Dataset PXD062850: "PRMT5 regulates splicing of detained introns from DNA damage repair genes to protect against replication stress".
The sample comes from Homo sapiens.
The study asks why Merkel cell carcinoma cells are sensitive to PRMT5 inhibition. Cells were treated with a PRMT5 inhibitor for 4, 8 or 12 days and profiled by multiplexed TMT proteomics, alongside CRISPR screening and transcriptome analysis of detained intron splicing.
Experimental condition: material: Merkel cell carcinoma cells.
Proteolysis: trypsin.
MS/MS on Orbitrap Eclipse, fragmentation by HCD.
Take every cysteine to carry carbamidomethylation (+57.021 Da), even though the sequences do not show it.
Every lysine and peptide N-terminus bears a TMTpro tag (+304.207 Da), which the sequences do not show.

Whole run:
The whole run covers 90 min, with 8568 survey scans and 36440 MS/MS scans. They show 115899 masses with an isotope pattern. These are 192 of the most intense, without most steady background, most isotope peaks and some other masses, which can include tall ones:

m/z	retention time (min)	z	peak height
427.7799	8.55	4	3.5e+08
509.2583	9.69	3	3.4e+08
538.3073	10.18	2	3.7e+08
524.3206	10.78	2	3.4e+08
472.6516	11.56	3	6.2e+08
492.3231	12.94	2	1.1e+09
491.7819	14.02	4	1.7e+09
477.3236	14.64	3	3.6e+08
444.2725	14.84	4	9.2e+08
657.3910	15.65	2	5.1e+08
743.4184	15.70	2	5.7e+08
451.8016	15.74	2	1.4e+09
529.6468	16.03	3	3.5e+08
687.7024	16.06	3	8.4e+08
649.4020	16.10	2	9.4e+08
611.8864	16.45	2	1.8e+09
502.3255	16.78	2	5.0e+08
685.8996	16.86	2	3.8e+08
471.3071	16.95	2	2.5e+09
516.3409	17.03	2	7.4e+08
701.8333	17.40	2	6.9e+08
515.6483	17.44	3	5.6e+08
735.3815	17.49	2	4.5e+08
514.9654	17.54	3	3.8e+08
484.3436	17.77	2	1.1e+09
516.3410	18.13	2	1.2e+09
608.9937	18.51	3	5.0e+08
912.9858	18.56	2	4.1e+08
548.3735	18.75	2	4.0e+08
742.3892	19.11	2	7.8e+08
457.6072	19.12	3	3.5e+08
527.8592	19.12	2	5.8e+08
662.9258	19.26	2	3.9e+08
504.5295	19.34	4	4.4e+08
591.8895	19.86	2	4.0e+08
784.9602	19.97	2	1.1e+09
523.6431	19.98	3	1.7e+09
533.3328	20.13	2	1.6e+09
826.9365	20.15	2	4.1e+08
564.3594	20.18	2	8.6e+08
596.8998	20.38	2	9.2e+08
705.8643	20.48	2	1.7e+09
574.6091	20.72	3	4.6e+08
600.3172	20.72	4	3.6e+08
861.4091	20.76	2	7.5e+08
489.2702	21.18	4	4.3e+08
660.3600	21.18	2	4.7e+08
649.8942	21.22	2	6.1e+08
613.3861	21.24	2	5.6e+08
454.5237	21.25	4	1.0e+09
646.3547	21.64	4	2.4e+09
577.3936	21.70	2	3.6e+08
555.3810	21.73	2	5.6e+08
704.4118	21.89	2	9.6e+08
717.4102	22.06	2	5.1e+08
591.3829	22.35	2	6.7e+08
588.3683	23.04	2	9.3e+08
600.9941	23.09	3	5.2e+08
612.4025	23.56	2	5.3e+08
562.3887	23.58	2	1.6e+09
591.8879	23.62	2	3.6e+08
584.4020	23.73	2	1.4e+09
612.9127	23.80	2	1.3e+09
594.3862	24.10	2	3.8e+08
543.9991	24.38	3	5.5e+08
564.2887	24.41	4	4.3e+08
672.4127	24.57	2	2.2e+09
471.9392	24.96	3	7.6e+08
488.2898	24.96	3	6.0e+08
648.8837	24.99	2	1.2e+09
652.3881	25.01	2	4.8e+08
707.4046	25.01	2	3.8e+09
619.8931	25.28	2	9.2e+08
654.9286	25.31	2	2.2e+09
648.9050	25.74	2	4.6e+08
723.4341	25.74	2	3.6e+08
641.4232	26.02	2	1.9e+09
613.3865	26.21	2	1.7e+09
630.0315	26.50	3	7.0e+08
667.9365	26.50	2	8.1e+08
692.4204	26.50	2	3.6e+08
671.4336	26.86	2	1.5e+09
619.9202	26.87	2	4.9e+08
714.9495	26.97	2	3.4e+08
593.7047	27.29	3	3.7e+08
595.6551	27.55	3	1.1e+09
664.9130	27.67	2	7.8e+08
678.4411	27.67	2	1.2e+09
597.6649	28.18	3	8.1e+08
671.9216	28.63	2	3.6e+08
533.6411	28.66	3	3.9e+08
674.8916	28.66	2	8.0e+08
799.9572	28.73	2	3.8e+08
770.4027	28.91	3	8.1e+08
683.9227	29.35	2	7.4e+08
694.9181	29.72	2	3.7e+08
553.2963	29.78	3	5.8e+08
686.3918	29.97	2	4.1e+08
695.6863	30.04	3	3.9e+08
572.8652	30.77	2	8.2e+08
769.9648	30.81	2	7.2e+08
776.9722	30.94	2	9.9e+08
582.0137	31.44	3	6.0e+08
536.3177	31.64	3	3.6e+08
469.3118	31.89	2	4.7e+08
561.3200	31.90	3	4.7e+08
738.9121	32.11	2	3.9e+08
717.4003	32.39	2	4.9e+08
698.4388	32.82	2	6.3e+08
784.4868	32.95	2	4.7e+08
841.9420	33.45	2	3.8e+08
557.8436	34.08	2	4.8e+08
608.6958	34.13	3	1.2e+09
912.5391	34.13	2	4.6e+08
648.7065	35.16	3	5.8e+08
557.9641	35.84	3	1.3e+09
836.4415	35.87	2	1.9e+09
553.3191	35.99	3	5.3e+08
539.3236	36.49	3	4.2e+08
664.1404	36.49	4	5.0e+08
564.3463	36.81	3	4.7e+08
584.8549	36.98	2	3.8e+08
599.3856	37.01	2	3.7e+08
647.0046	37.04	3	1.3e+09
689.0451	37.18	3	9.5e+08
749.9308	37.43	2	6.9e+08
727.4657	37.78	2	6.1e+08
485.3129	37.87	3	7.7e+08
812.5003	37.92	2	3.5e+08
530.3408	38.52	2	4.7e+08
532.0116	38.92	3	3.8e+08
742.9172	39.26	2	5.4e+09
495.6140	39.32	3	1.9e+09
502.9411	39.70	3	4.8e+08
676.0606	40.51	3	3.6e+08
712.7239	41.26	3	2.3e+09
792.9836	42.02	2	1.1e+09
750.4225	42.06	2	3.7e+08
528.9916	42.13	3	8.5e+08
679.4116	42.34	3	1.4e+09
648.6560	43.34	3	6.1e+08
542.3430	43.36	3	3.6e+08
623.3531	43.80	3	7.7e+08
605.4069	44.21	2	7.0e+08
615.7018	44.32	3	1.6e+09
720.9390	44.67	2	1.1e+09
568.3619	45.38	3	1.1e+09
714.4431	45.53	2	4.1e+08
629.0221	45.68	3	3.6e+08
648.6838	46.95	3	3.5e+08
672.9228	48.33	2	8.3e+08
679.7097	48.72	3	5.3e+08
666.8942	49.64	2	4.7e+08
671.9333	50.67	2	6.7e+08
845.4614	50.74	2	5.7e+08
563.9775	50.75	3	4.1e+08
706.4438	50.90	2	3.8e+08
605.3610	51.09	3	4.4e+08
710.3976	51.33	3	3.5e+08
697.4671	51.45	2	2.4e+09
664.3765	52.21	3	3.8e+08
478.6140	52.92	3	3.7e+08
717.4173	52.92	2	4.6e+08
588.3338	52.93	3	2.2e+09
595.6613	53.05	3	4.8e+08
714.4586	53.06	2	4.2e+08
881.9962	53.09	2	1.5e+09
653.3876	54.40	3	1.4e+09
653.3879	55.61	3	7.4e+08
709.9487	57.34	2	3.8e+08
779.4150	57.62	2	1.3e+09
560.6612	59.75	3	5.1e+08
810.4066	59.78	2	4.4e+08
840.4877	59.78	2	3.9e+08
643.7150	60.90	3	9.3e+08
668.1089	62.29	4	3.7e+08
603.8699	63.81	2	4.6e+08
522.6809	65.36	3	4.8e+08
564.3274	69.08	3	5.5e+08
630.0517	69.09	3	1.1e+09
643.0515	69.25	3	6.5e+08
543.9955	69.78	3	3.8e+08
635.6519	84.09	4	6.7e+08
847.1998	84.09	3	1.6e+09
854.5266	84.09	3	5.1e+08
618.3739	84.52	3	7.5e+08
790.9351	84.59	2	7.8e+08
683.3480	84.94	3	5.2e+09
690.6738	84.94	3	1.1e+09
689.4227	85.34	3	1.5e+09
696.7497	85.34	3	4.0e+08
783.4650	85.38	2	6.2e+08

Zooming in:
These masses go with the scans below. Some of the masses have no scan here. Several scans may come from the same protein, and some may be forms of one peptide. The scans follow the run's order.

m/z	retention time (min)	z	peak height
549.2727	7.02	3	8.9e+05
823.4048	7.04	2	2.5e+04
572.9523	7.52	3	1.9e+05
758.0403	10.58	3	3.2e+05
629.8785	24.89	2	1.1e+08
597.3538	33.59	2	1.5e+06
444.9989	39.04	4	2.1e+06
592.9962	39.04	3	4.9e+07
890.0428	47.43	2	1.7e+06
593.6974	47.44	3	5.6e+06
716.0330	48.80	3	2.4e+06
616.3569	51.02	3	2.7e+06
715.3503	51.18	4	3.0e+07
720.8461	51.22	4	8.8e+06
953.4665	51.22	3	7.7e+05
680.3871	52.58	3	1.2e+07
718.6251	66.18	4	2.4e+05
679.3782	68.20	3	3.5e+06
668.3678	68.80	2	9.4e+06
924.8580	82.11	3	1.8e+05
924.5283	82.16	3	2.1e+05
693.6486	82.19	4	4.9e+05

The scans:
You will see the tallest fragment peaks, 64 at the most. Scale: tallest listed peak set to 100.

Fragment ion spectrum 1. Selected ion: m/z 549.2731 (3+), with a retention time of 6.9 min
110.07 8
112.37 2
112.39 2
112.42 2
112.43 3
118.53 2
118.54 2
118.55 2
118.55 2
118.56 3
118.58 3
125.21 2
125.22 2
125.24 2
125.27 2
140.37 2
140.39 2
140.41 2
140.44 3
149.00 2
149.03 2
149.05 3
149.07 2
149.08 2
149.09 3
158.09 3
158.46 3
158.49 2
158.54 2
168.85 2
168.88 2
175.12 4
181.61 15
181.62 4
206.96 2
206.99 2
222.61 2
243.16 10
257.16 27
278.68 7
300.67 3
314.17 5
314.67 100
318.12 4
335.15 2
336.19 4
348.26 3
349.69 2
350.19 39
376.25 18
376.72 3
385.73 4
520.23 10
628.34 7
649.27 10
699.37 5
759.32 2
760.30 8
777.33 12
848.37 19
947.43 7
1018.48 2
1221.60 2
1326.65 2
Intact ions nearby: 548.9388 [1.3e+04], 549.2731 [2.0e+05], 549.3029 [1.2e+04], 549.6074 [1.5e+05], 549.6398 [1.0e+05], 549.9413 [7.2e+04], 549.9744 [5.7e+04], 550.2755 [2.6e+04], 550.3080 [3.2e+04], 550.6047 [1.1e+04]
Sequences that fit:
1. AHDAVAQEGQCR (confident, 99%)
From: Ubiquitin carboxyl-terminal hydrolase isozyme L1 (UCHL1, P09936)
Peaks accounted for: 175.12: y1 | 335.15: y2 | 520.23: y4 | 649.27: y5 | 777.33: y6 | 848.37: y7 | 947.43: y8 | 1018.48: y9 | 376.25: b1 | 257.16: b2^2+ | 628.34: b3 | 314.67: b3^2+ | 699.37: b4 | 350.19: b4^2+ | 158.09: y1-NH3 | 318.12: y2-NH3 | 759.32: y6-H2O | 760.30: y6-NH3 | 348.26: a1 | 110.07: immonium H

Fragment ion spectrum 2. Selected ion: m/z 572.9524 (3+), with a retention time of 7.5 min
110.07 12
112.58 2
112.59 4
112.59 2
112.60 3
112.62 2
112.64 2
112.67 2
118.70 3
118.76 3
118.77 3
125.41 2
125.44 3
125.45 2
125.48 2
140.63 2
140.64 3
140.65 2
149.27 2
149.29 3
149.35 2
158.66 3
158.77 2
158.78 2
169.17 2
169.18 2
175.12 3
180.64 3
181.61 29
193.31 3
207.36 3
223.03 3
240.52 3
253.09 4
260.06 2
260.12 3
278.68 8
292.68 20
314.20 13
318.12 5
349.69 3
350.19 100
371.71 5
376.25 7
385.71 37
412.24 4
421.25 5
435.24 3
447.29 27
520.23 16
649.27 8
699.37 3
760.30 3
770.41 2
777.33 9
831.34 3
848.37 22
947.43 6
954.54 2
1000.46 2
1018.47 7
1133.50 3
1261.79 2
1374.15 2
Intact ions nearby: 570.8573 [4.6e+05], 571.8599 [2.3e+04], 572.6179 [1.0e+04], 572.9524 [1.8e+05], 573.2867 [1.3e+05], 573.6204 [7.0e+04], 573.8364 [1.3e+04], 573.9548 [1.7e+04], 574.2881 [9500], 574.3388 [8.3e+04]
Against scan 1, this peptide measures about 71.04 Da heavier. The peaks in common include that scan's b1, y1, y4, y5, y6, y7, y8 and y9. Shifted by that mass, divided by the ion's charge: scan 1's b2^2+ to 292.68 (b3^2+ here), b3 to 699.37 (b4 here), b3^2+ to 350.19 (b4^2+ here), b4 to 770.41 (b5 here), b4^2+ to 385.71 (b5^2+ here).
Sequences that fit:
1. AAHDAVAQEGQCR (confident, 99%)
From: Ubiquitin carboxyl-terminal hydrolase isozyme L1 (UCHL1, P09936)
Peaks accounted for: 175.12: y1 | 520.23: y4 | 649.27: y5 | 777.33: y6 | 848.37: y7 | 947.43: y8 | 1018.47: y9 | 1133.50: y10 | 376.25: b1 | 447.29: b2 | 292.68: b3^2+ | 699.37: b4 | 350.19: b4^2+ | 770.41: b5 | 385.71: b5^2+ | 435.24: b6^2+ | 318.12: y2-NH3 | 760.30: y6-NH3 | 831.34: y7-NH3 | 1000.46: y9-H2O | 253.09: internal HD | 110.07: immonium H

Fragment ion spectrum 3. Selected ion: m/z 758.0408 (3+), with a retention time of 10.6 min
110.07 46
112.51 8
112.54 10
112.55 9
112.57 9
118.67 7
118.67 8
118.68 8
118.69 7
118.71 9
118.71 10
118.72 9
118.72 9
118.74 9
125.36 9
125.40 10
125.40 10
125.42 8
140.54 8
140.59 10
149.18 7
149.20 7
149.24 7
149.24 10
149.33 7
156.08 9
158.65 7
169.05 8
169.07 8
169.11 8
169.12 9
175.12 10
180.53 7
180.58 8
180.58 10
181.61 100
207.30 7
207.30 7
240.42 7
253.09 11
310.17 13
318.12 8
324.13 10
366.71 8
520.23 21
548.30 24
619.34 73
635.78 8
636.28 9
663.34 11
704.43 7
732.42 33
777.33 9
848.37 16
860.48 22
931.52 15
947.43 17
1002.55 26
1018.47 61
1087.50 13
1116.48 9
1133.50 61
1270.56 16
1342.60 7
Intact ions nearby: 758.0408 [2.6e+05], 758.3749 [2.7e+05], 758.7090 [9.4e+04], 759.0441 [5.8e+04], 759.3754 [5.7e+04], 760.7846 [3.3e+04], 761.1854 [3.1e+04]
Against scan 2, this peptide measures about 555.27 Da heavier. Shared peaks include that scan's y1, y4, y6, y7, y8, y9 and y10. Shifted by that mass, divided by the ion's charge: that scan's b1 to 931.52 (b6 here), b2 to 1002.55 (b7 here), b5^2+ to 663.34 (b10^2+ here).
Sequences that fit:
1. NEAIQAAHDAVAQEGQCR (confident, 99%)
From: Ubiquitin carboxyl-terminal hydrolase isozyme L1 (UCHL1, P09936)
Peaks accounted for: 175.12: y1 | 520.23: y4 | 777.33: y6 | 848.37: y7 | 947.43: y8 | 1018.47: y9 | 1133.50: y10 | 1270.56: y11 | 635.78: y11^2+ | 548.30: b2 | 619.34: b3 | 732.42: b4 | 860.48: b5 | 931.52: b6 | 1002.55: b7 | 663.34: b10^2+ | 318.12: y2-NH3 | 1116.48: y10-NH3 | 704.43: a4 | 253.09: internal HD | 324.13: internal AHD | 110.07: immonium H | 636.28: y11^2+ isotope

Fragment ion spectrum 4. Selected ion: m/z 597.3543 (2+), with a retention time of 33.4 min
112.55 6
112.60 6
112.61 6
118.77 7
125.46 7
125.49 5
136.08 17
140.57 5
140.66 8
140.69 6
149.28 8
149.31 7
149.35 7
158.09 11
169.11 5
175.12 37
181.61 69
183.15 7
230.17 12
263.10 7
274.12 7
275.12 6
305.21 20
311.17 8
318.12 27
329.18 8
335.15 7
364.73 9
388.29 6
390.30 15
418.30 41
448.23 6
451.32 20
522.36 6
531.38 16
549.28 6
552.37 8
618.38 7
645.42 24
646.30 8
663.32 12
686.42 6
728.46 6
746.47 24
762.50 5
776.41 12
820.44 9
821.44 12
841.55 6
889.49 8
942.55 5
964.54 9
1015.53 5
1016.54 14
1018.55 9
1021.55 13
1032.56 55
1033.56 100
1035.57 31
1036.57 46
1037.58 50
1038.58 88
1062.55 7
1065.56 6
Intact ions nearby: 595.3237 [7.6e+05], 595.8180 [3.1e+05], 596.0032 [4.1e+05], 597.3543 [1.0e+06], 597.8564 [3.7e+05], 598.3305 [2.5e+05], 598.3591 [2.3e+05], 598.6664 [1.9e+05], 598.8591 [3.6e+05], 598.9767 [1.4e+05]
Sequences that fit:
1. LLNTLCR (confident, 99%)
From: Dual E2 ubiquitin-conjugating enzyme/E3 ubiquitin-protein ligase BIRC6 (BIRC6, Q9NR09)
Peaks accounted for: 175.12: y1 | 335.15: y2 | 448.23: y3 | 549.28: y4 | 663.32: y5 | 776.41: y6 | 418.30: b1 | 531.38: b2 | 645.42: b3 | 746.47: b4 | 158.09: y1-NH3 | 318.12: y2-NH3 | 646.30: y5-NH3 | 728.46: b4-H2O | 841.55: b5-H2O | 390.30: a1 | 311.17: internal LNT-H2O | 329.18: internal LNT | 305.21: tag ion

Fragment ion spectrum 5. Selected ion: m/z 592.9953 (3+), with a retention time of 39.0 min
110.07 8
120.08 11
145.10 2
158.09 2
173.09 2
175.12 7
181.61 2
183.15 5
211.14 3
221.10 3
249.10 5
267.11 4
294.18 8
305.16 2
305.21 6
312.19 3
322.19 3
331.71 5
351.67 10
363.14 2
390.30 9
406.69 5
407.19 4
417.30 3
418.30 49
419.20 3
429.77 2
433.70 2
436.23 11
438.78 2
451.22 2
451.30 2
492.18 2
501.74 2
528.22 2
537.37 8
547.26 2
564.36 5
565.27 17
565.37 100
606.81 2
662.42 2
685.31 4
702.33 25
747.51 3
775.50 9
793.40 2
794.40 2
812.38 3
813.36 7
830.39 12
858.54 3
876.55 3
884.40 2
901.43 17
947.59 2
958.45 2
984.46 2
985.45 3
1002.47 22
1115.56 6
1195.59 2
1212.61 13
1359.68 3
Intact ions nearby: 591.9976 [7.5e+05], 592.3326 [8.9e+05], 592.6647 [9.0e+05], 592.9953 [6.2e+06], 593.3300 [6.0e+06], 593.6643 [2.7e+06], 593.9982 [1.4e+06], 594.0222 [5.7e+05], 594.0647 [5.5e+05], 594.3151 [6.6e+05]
Sequences that fit:
1. LFPLTAQHENFR (confident, 99%)
From: Ubiquitin carboxyl-terminal hydrolase isozyme L1 (UCHL1, P09936)
Peaks accounted for: 175.12: y1 | 322.19: y2 | 436.23: y3 | 565.27: y4 | 702.33: y5 | 351.67: y5^2+ | 830.39: y6 | 901.43: y7 | 451.22: y7^2+ | 1002.47: y8 | 501.74: y8^2+ | 1115.56: y9 | 1212.61: y10 | 606.81: y10^2+ | 1359.68: y11 | 418.30: b1 | 565.37: b2 | 662.42: b3 | 775.50: b4 | 876.55: b5 | 947.59: b6 | 158.09: y1-NH3 | 305.16: y2-NH3 | 419.20: y3-NH3 | 547.26: y4-H2O | 685.31: y5-NH3 | 812.38: y6-H2O | 813.36: y6-NH3 | 406.69: y6-H2O^2+ | 407.19: y6-NH3^2+ | 884.40: y7-NH3 | 984.46: y8-H2O | 985.45: y8-NH3 | 1195.59: y10-NH3 | 858.54: b5-H2O | 390.30: a1 | 537.37: a2 | 747.51: a4 | 145.10: internal TA-CO | 173.09: internal TA | 183.15: internal PL-CO | 211.14: internal PL | 249.10: internal HE-H2O | 267.11: internal HE | 294.18: internal PLT-H2O | 312.19: internal PLT | 528.22: internal HENF | 110.07: immonium H | 120.08: immonium F | 305.21: tag ion

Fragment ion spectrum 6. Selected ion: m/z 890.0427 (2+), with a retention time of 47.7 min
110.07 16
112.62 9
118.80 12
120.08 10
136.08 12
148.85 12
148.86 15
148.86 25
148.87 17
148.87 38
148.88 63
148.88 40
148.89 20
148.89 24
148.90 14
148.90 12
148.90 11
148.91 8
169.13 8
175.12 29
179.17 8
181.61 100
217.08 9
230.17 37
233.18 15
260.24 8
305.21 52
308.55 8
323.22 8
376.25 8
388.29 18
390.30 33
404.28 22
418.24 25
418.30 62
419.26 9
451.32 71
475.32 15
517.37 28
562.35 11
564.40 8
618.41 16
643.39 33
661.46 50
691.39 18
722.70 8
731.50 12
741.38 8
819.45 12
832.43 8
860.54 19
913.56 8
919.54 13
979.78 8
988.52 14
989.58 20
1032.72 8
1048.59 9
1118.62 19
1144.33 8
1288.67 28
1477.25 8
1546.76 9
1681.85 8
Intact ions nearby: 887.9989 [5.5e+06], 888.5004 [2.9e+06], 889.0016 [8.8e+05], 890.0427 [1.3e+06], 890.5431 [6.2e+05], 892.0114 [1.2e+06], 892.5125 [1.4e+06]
Sequences that fit:
1. IVTLEEEPIK (confident, 99%)
From: Dual E2 ubiquitin-conjugating enzyme/E3 ubiquitin-protein ligase BIRC6 (BIRC6, Q9NR09)
Peaks accounted for: 451.32: y1 | 564.40: y2 | 661.46: y3 | 919.54: y5 | 1048.59: y6 | 418.30: b1 | 517.37: b2 | 618.41: b3 | 731.50: b4 | 860.54: b5 | 989.58: b6 | 1118.62: b7 | 390.30: a1 | 305.21: tag ion

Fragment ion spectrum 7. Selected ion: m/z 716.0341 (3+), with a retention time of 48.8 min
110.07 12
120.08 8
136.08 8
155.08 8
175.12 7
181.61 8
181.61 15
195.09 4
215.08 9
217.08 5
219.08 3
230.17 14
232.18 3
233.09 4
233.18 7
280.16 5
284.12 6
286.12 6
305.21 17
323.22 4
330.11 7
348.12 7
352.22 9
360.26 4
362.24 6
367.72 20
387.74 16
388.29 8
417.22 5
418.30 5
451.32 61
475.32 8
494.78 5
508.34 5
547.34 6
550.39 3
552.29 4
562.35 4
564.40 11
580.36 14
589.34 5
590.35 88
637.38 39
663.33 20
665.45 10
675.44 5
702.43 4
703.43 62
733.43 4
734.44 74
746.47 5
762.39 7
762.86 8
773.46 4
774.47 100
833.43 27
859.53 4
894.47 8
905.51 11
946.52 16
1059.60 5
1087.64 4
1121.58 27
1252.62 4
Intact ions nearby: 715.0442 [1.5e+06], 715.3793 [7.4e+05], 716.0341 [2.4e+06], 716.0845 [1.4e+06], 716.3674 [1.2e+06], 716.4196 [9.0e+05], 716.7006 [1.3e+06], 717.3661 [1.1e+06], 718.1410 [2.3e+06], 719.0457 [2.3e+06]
Sequences that fit:
1. GLDIAMTDMCPGEK (confident, 99%)
From: Peptidyl-prolyl cis-trans isomerase FKBP7 (FKBP7, Q9Y680)
Peaks accounted for: 451.32: y1 | 580.36: y2 | 637.38: y3 | 734.44: y4 | 367.72: y4^2+ | 894.47: y5 | 362.24: b1 | 475.32: b2 | 590.35: b3 | 703.43: b4 | 774.47: b5 | 905.51: b6 | 1121.58: b8 | 1252.62: b9 | 562.35: a3 | 675.44: a4 | 746.47: a5 | 155.08: internal PG | 215.08: internal MT-H2O | 217.08: internal TD | 233.09: internal MT | 284.12: internal PGE | 330.11: internal MTD-H2O | 348.12: internal MTD | 417.22: internal IAMT | 305.21: tag ion

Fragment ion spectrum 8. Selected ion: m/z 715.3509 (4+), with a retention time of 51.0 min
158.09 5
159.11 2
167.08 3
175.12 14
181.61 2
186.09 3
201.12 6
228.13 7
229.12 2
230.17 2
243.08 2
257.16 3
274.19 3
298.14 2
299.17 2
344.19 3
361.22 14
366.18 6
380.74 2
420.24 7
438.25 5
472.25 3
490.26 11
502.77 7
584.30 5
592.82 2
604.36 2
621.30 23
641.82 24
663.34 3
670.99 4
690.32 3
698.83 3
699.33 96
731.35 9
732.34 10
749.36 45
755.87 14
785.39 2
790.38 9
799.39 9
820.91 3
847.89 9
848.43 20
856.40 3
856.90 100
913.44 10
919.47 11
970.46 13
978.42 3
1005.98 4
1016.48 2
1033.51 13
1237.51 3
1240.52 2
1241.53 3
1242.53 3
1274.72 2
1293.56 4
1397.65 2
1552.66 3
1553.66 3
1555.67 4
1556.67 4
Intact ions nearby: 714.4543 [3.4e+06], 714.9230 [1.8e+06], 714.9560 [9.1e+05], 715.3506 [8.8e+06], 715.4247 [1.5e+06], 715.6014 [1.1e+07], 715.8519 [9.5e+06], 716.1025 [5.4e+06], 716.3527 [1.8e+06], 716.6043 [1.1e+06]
Sequences that fit:
1. DALRDEYDDLSDLNAVQMESVR (confident, 99%)
From: Membrane-associated progesterone receptor component 2 (PGRMC2, O15173)
Peaks accounted for: 175.12: y1 | 274.19: y2 | 361.22: y3 | 490.26: y4 | 621.30: y5 | 749.36: y6 | 848.43: y7 | 919.47: y8 | 1033.51: y9 | 420.24: b1 | 604.36: b3 | 380.74: b4^2+ | 438.25: b5^2+ | 502.77: b6^2+ | 584.30: b7^2+ | 641.82: b8^2+ | 1397.65: b9 | 699.33: b9^2+ | 755.87: b10^2+ | 799.39: b11^2+ | 856.90: b12^2+ | 913.44: b13^2+ | 970.46: b14^2+ | 1005.98: b15^2+ | 158.09: y1-NH3 | 257.16: y2-NH3 | 344.19: y3-NH3 | 472.25: y4-H2O | 731.35: y6-H2O | 732.34: y6-NH3 | 366.18: y6-H2O^2+ | 1016.48: y9-NH3 | 690.32: b9-H2O^2+ | 790.38: b11-H2O^2+ | 847.89: b12-H2O^2+ | 186.09: internal NA | 201.12: internal LS | 228.13: internal LN | 229.12: internal DL | 299.17: internal LNA

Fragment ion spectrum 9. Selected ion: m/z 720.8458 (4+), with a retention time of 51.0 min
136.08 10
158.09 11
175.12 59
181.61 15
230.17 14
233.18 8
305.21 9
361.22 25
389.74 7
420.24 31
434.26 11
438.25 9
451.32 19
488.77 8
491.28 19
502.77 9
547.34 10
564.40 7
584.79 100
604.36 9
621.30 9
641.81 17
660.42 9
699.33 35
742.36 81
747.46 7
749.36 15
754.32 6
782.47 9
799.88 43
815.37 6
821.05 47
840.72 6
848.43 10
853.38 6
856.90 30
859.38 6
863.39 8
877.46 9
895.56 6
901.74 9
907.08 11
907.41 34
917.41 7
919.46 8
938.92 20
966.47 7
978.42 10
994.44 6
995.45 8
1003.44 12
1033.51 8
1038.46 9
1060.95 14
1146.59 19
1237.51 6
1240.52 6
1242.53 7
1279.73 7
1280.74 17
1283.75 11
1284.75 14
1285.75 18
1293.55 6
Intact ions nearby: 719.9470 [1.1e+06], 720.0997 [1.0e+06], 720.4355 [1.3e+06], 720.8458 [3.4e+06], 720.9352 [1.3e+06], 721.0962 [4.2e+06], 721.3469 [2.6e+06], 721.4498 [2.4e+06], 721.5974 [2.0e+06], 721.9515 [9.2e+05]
Relative to scan 8, this peptide measures about 21.98 Da heavier. The peaks in common include scan 8's b9^2+, y1, y3, y5, y6, y7, y8 and y9.
Sequences that fit:
1. DALRDEYDDLSDLNAVQMESVR plus a sodium ion in place of a proton (+21.982 Da), site not determined (probable, 90%)
From: Membrane-associated progesterone receptor component 2 (PGRMC2, O15173)
Peaks accounted for: 175.12: y1 | 361.22: y3 | 621.30: y5 | 749.36: y6 | 848.43: y7 | 919.46: y8 | 1033.51: y9 | 1146.59: y10 | 742.36: y13^2+ | 799.88: y14^2+ | 938.92: y16^2+ | 1003.44: y17^2+ | 1060.95: y18^2+ | 821.05: y21^3+ | 420.24: b1 | 491.28: b2 | 604.36: b3 | 438.25: b5^2+ | 502.77: b6^2+ | 641.81: b8^2+ | 699.33: b9^2+ | 158.09: y1-NH3 | 994.44: y17-H2O^2+ | 859.38: b12-NH3^2+ | 136.08: immonium Y | 305.21: tag ion

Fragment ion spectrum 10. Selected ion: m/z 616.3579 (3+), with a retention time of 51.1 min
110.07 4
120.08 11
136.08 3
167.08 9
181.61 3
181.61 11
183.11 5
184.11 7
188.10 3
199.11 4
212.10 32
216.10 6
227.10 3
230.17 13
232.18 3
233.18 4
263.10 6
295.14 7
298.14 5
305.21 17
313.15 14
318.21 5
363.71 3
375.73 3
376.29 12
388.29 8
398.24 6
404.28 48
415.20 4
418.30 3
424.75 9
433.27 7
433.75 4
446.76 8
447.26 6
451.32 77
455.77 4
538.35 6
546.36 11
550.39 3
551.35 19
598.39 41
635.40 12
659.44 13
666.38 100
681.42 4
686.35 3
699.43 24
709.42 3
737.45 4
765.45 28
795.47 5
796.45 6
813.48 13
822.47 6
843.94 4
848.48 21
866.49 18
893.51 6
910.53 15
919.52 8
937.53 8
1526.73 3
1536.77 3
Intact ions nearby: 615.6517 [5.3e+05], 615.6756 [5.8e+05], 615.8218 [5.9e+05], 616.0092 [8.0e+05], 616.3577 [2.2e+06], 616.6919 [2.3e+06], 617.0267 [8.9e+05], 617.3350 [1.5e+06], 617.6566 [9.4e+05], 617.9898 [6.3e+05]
Sequences that fit:
1. VFDVTAPNTFK (confident, 99%)
From: Ras-related protein Rab-7a (RAB7A, P51149)
Peaks accounted for: 451.32: y1 | 598.39: y2 | 699.43: y3 | 813.48: y4 | 910.53: y5 | 455.77: y5^2+ | 404.28: b1 | 551.35: b2 | 666.38: b3 | 765.45: b4 | 866.49: b5 | 937.53: b6 | 681.42: y3-H2O | 795.47: y4-H2O | 796.45: y4-NH3 | 398.24: y4-H2O^2+ | 893.51: y5-NH3 | 446.76: y5-H2O^2+ | 447.26: y5-NH3^2+ | 848.48: b5-H2O | 919.52: b6-H2O | 376.29: a1 | 737.45: a4 | 184.11: internal PN-CO | 188.10: internal NT-CO | 212.10: internal PN | 216.10: internal NT | 263.10: internal FD | 295.14: internal PNT-H2O | 313.15: internal PNT | 120.08: immonium F | 305.21: tag ion

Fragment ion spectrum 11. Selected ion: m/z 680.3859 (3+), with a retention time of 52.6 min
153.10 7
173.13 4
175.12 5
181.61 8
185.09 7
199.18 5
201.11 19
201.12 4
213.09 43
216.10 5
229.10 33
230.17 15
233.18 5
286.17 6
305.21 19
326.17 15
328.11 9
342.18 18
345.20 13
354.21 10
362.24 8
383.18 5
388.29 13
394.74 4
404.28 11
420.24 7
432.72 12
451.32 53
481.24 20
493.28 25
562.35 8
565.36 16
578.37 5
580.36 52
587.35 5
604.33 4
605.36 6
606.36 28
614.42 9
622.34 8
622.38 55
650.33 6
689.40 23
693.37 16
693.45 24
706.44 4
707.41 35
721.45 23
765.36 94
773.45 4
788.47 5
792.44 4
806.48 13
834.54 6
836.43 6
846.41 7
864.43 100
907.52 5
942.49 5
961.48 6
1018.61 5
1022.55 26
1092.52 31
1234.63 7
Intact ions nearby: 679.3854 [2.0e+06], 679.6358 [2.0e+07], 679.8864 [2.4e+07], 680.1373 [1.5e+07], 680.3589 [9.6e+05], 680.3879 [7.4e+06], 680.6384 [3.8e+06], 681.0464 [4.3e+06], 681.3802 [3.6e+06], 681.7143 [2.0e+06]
Sequences that fit:
1. DTEDVPMILVGNK (confident, 99%)
From: Ras-related protein Rap-1A (RAP1A, P62834)
Peaks accounted for: 451.32: y1 | 565.36: y2 | 622.38: y3 | 721.45: y4 | 834.54: y5 | 420.24: b1 | 650.33: b3 | 765.36: b4 | 864.43: b5 | 961.48: b6 | 1092.52: b7 | 605.36: y3-NH3 | 846.41: b5-H2O | 622.34: a3 | 836.43: a5 | 342.18: internal PMI | 305.21: tag ion
Probable co-eluting peptide: GMITVTDPDLIEK, charge 3, m/z 680.72; its peaks: 493.28: b2 | 580.36: y2 | 606.36: b3 | 693.45: y3 | 707.41: b4 | 806.48: b5 | 907.52: b6 | 1018.61: y6 | 1022.55: b7 | 1234.63: b9

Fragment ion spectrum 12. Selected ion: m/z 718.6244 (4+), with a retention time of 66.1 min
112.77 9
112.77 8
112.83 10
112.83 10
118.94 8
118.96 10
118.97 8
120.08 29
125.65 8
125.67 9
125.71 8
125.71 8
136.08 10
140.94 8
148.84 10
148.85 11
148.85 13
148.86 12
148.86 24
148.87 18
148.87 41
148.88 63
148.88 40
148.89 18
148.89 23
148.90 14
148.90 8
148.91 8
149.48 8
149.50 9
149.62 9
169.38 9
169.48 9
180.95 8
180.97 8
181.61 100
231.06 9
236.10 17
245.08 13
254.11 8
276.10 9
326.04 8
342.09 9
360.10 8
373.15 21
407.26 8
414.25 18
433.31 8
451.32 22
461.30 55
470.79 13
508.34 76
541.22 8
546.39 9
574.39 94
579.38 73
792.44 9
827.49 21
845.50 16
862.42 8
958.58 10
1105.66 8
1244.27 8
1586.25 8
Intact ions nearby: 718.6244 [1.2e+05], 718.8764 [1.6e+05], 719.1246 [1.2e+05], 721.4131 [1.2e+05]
Sequences that fit:
1. GVIPSSLFLQDDEDDDELAGK (probable, 90%)
From: Wolframin (WFS1, O76024)
Peaks accounted for: 451.32: y1 | 508.34: y2 | 579.38: y3 | 461.30: b2 | 574.39: b3 | 845.50: b6 | 958.58: b7 | 1105.66: b8 | 827.49: b6-H2O | 433.31: a2 | 546.39: a3 | 342.09: internal DDE-H2O | 360.10: internal DDE | 120.08: immonium F

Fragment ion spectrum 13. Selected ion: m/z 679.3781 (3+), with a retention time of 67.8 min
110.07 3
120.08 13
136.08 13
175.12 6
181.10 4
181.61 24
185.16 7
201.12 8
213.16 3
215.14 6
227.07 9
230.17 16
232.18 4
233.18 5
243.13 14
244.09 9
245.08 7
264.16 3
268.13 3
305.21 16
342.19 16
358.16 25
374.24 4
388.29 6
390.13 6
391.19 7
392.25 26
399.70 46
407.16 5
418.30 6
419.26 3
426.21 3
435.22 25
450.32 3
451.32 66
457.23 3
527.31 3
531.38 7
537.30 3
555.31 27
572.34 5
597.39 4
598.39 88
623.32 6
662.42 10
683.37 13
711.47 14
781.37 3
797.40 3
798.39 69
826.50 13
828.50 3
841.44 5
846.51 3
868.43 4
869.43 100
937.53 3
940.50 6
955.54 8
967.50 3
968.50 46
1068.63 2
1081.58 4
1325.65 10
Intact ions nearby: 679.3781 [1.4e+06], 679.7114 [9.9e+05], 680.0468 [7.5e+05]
Sequences that fit:
1. SYQDAVLEDIFK (confident, 99%)
From: Peptidyl-prolyl cis-trans isomerase FKBP7 (FKBP7, Q9Y680)
Peaks accounted for: 451.32: y1 | 598.39: y2 | 711.47: y3 | 826.50: y4 | 955.54: y5 | 1068.63: y6 | 392.25: b1 | 555.31: b2 | 683.37: b3 | 798.39: b4 | 869.43: b5 | 968.50: b6 | 1081.58: b7 | 1325.65: b9 | 937.53: y5-H2O | 537.30: b2-H2O | 781.37: b4-NH3 | 527.31: a2 | 841.44: a5 | 940.50: a6 | 185.16: internal VL-CO | 213.16: internal VL | 215.14: internal LE-CO | 227.07: internal ED-H2O | 243.13: internal LE | 244.09: internal QD | 245.08: internal ED | 358.16: internal LED | 407.16: internal YQD | 457.23: internal VLED | 120.08: immonium F | 136.08: immonium Y | 305.21: tag ion

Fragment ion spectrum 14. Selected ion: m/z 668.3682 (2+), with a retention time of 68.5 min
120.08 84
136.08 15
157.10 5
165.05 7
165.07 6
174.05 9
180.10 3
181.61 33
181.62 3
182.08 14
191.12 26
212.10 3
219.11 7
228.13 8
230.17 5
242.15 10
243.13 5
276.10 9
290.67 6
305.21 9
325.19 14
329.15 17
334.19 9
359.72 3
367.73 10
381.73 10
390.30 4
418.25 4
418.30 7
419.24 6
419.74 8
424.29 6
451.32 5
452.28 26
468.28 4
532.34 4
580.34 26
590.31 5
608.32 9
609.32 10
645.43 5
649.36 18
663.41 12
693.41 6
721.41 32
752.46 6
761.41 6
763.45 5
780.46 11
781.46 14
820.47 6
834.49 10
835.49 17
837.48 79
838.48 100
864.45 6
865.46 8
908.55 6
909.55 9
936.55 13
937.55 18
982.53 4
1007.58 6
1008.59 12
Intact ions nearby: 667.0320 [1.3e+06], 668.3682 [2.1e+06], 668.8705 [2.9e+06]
Sequences that fit:
1. FQSLGVAFY (confident, 99%)
From: Ras-related protein Rab-7a (RAB7A, P51149)
Peaks accounted for: 182.08: y1 | 329.15: y2 | 452.28: b1 | 580.34: b2 | 780.46: b4 | 837.48: b5 | 936.55: b6 | 1007.58: b7 | 649.36: b3-H2O | 424.29: a1 | 752.46: a4 | 908.55: a6 | 228.13: internal GVA | 120.08: immonium F | 136.08: immonium Y | 305.21: tag ion

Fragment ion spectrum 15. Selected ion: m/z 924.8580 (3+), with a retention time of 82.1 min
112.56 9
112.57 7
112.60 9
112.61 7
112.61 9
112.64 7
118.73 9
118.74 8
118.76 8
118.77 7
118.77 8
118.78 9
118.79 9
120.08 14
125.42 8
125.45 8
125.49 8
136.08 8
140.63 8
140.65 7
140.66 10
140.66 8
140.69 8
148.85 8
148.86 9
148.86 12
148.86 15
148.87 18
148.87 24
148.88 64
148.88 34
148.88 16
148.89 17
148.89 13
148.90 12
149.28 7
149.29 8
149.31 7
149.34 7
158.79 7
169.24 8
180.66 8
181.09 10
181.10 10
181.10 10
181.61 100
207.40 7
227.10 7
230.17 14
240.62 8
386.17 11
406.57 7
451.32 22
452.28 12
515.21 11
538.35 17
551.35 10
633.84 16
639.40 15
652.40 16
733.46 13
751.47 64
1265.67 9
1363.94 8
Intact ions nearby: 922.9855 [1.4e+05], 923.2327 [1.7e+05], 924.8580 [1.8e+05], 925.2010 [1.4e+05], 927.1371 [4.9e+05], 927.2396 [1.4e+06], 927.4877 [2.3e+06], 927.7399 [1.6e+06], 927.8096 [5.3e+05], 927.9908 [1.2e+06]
Sequences that fit:
1. FVTVPSSNEVVTN(+0.98)LEVLTSK (likely, 65%)
2. FVTVPSSN(+0.98)EVVTNLEVLTSK (unlikely, 15%)
3. FVTVPSSNEVVTNLEVLTSK at M+1 (unlikely, 10%)
From: Spatacsin (SPG11, Q96JI7)
Fragments explained for the first candidate: 451.32: y1 | 538.35: y2 | 639.40: y3 | 452.28: b1 | 551.35: b2 | 652.40: b3 | 751.47: b4 | 1265.67: b9 | 733.46: b4-H2O | 386.17: internal PSSN | 515.21: internal PSSNE | 120.08: immonium F

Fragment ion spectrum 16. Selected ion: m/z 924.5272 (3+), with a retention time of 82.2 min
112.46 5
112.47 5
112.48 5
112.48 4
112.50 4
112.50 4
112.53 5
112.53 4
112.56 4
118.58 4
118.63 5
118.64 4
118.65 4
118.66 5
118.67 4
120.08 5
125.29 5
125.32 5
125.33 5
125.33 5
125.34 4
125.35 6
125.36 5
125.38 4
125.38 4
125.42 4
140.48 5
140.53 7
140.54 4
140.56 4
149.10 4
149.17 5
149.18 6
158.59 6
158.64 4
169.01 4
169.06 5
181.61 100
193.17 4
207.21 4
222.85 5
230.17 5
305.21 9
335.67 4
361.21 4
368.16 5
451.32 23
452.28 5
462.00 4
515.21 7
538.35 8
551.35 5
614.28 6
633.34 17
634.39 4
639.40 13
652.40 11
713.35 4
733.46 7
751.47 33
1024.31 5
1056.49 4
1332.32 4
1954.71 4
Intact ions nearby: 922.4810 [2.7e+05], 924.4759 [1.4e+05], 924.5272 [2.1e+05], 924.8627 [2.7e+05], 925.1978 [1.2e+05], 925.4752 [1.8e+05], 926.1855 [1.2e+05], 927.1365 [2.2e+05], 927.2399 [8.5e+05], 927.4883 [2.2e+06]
Sequences that fit:
1. FVTVPSSNEVVTNLEVLTSK (probable, 90%)
From: Spatacsin (SPG11, Q96JI7)
Peaks accounted for: 451.32: y1 | 538.35: y2 | 639.40: y3 | 452.28: b1 | 551.35: b2 | 652.40: b3 | 751.47: b4 | 634.39: b3-H2O | 733.46: b4-H2O | 515.21: internal PSSNE | 614.28: internal PSSNEV | 120.08: immonium F | 305.21: tag ion

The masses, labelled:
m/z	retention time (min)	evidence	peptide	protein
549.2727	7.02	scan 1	AHDAVAQEGQCR	UCHL1
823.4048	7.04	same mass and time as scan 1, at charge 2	AHDAVAQEGQCR	UCHL1
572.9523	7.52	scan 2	AAHDAVAQEGQCR	UCHL1
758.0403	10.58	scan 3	NEAIQAAHDAVAQEGQCR	UCHL1
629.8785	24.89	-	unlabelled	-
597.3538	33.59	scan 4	LLNTLCR	BIRC6
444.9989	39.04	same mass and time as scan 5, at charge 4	LFPLTAQHENFR	UCHL1
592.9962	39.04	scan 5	LFPLTAQHENFR	UCHL1
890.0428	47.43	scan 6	IVTLEEEPIK	BIRC6
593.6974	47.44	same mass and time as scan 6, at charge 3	IVTLEEEPIK	BIRC6
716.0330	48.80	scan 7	GLDIAMTDMCPGEK	FKBP7
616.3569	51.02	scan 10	VFDVTAPNTFK	RAB7A
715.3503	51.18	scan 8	DALRDEYDDLSDLNAVQMESVR	PGRMC2
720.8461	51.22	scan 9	DALRDEYDDLSDLNAVQMESVR + a sodium ion in place of a proton (+21.982 Da) (site open)	PGRMC2
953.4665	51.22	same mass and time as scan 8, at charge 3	DALRDEYDDLSDLNAVQMESVR	PGRMC2
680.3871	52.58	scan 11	DTEDVPMILVGNK	RAP1A
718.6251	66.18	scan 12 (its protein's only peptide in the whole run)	GVIPSSLFLQDDEDDDELAGK	WFS1 (rests on one peptide)
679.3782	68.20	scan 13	SYQDAVLEDIFK	FKBP7
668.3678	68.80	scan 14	FQSLGVAFY	RAB7A
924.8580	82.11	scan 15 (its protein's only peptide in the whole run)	FVTVPSSNEVVTN(+0.98)LEVLTSK (uncertain)	SPG11 (rests on one peptide)
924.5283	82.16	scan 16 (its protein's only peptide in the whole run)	FVTVPSSNEVVTNLEVLTSK	SPG11 (rests on one peptide)
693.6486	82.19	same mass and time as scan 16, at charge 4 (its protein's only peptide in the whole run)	FVTVPSSNEVVTNLEVLTSK	SPG11 (rests on one peptide)

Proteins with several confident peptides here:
- Scans 1, 2, 3 and 5: 4 peptides of Ubiquitin carboxyl-terminal hydrolase isozyme L1 (UCHL1, P09936). These scans cover residues 52-63 and 136-153 of its 223 residues.
- Scans 4 and 6: 2 peptides of Dual E2 ubiquitin-conjugating enzyme/E3 ubiquitin-protein ligase BIRC6 (BIRC6, Q9NR09). These scans cover residues 836-845 and 1331-1337 of its 4857 residues.
- Scans 7 and 13: 2 peptides of Peptidyl-prolyl cis-trans isomerase FKBP7 (FKBP7, Q9Y680). These scans cover residues 95-108 and 188-199 of its 222 residues.
- Scans 10 and 14: 2 peptides of Ras-related protein Rab-7a (RAB7A, P51149). These scans cover residues 70-78 and 87-97 of its 207 residues.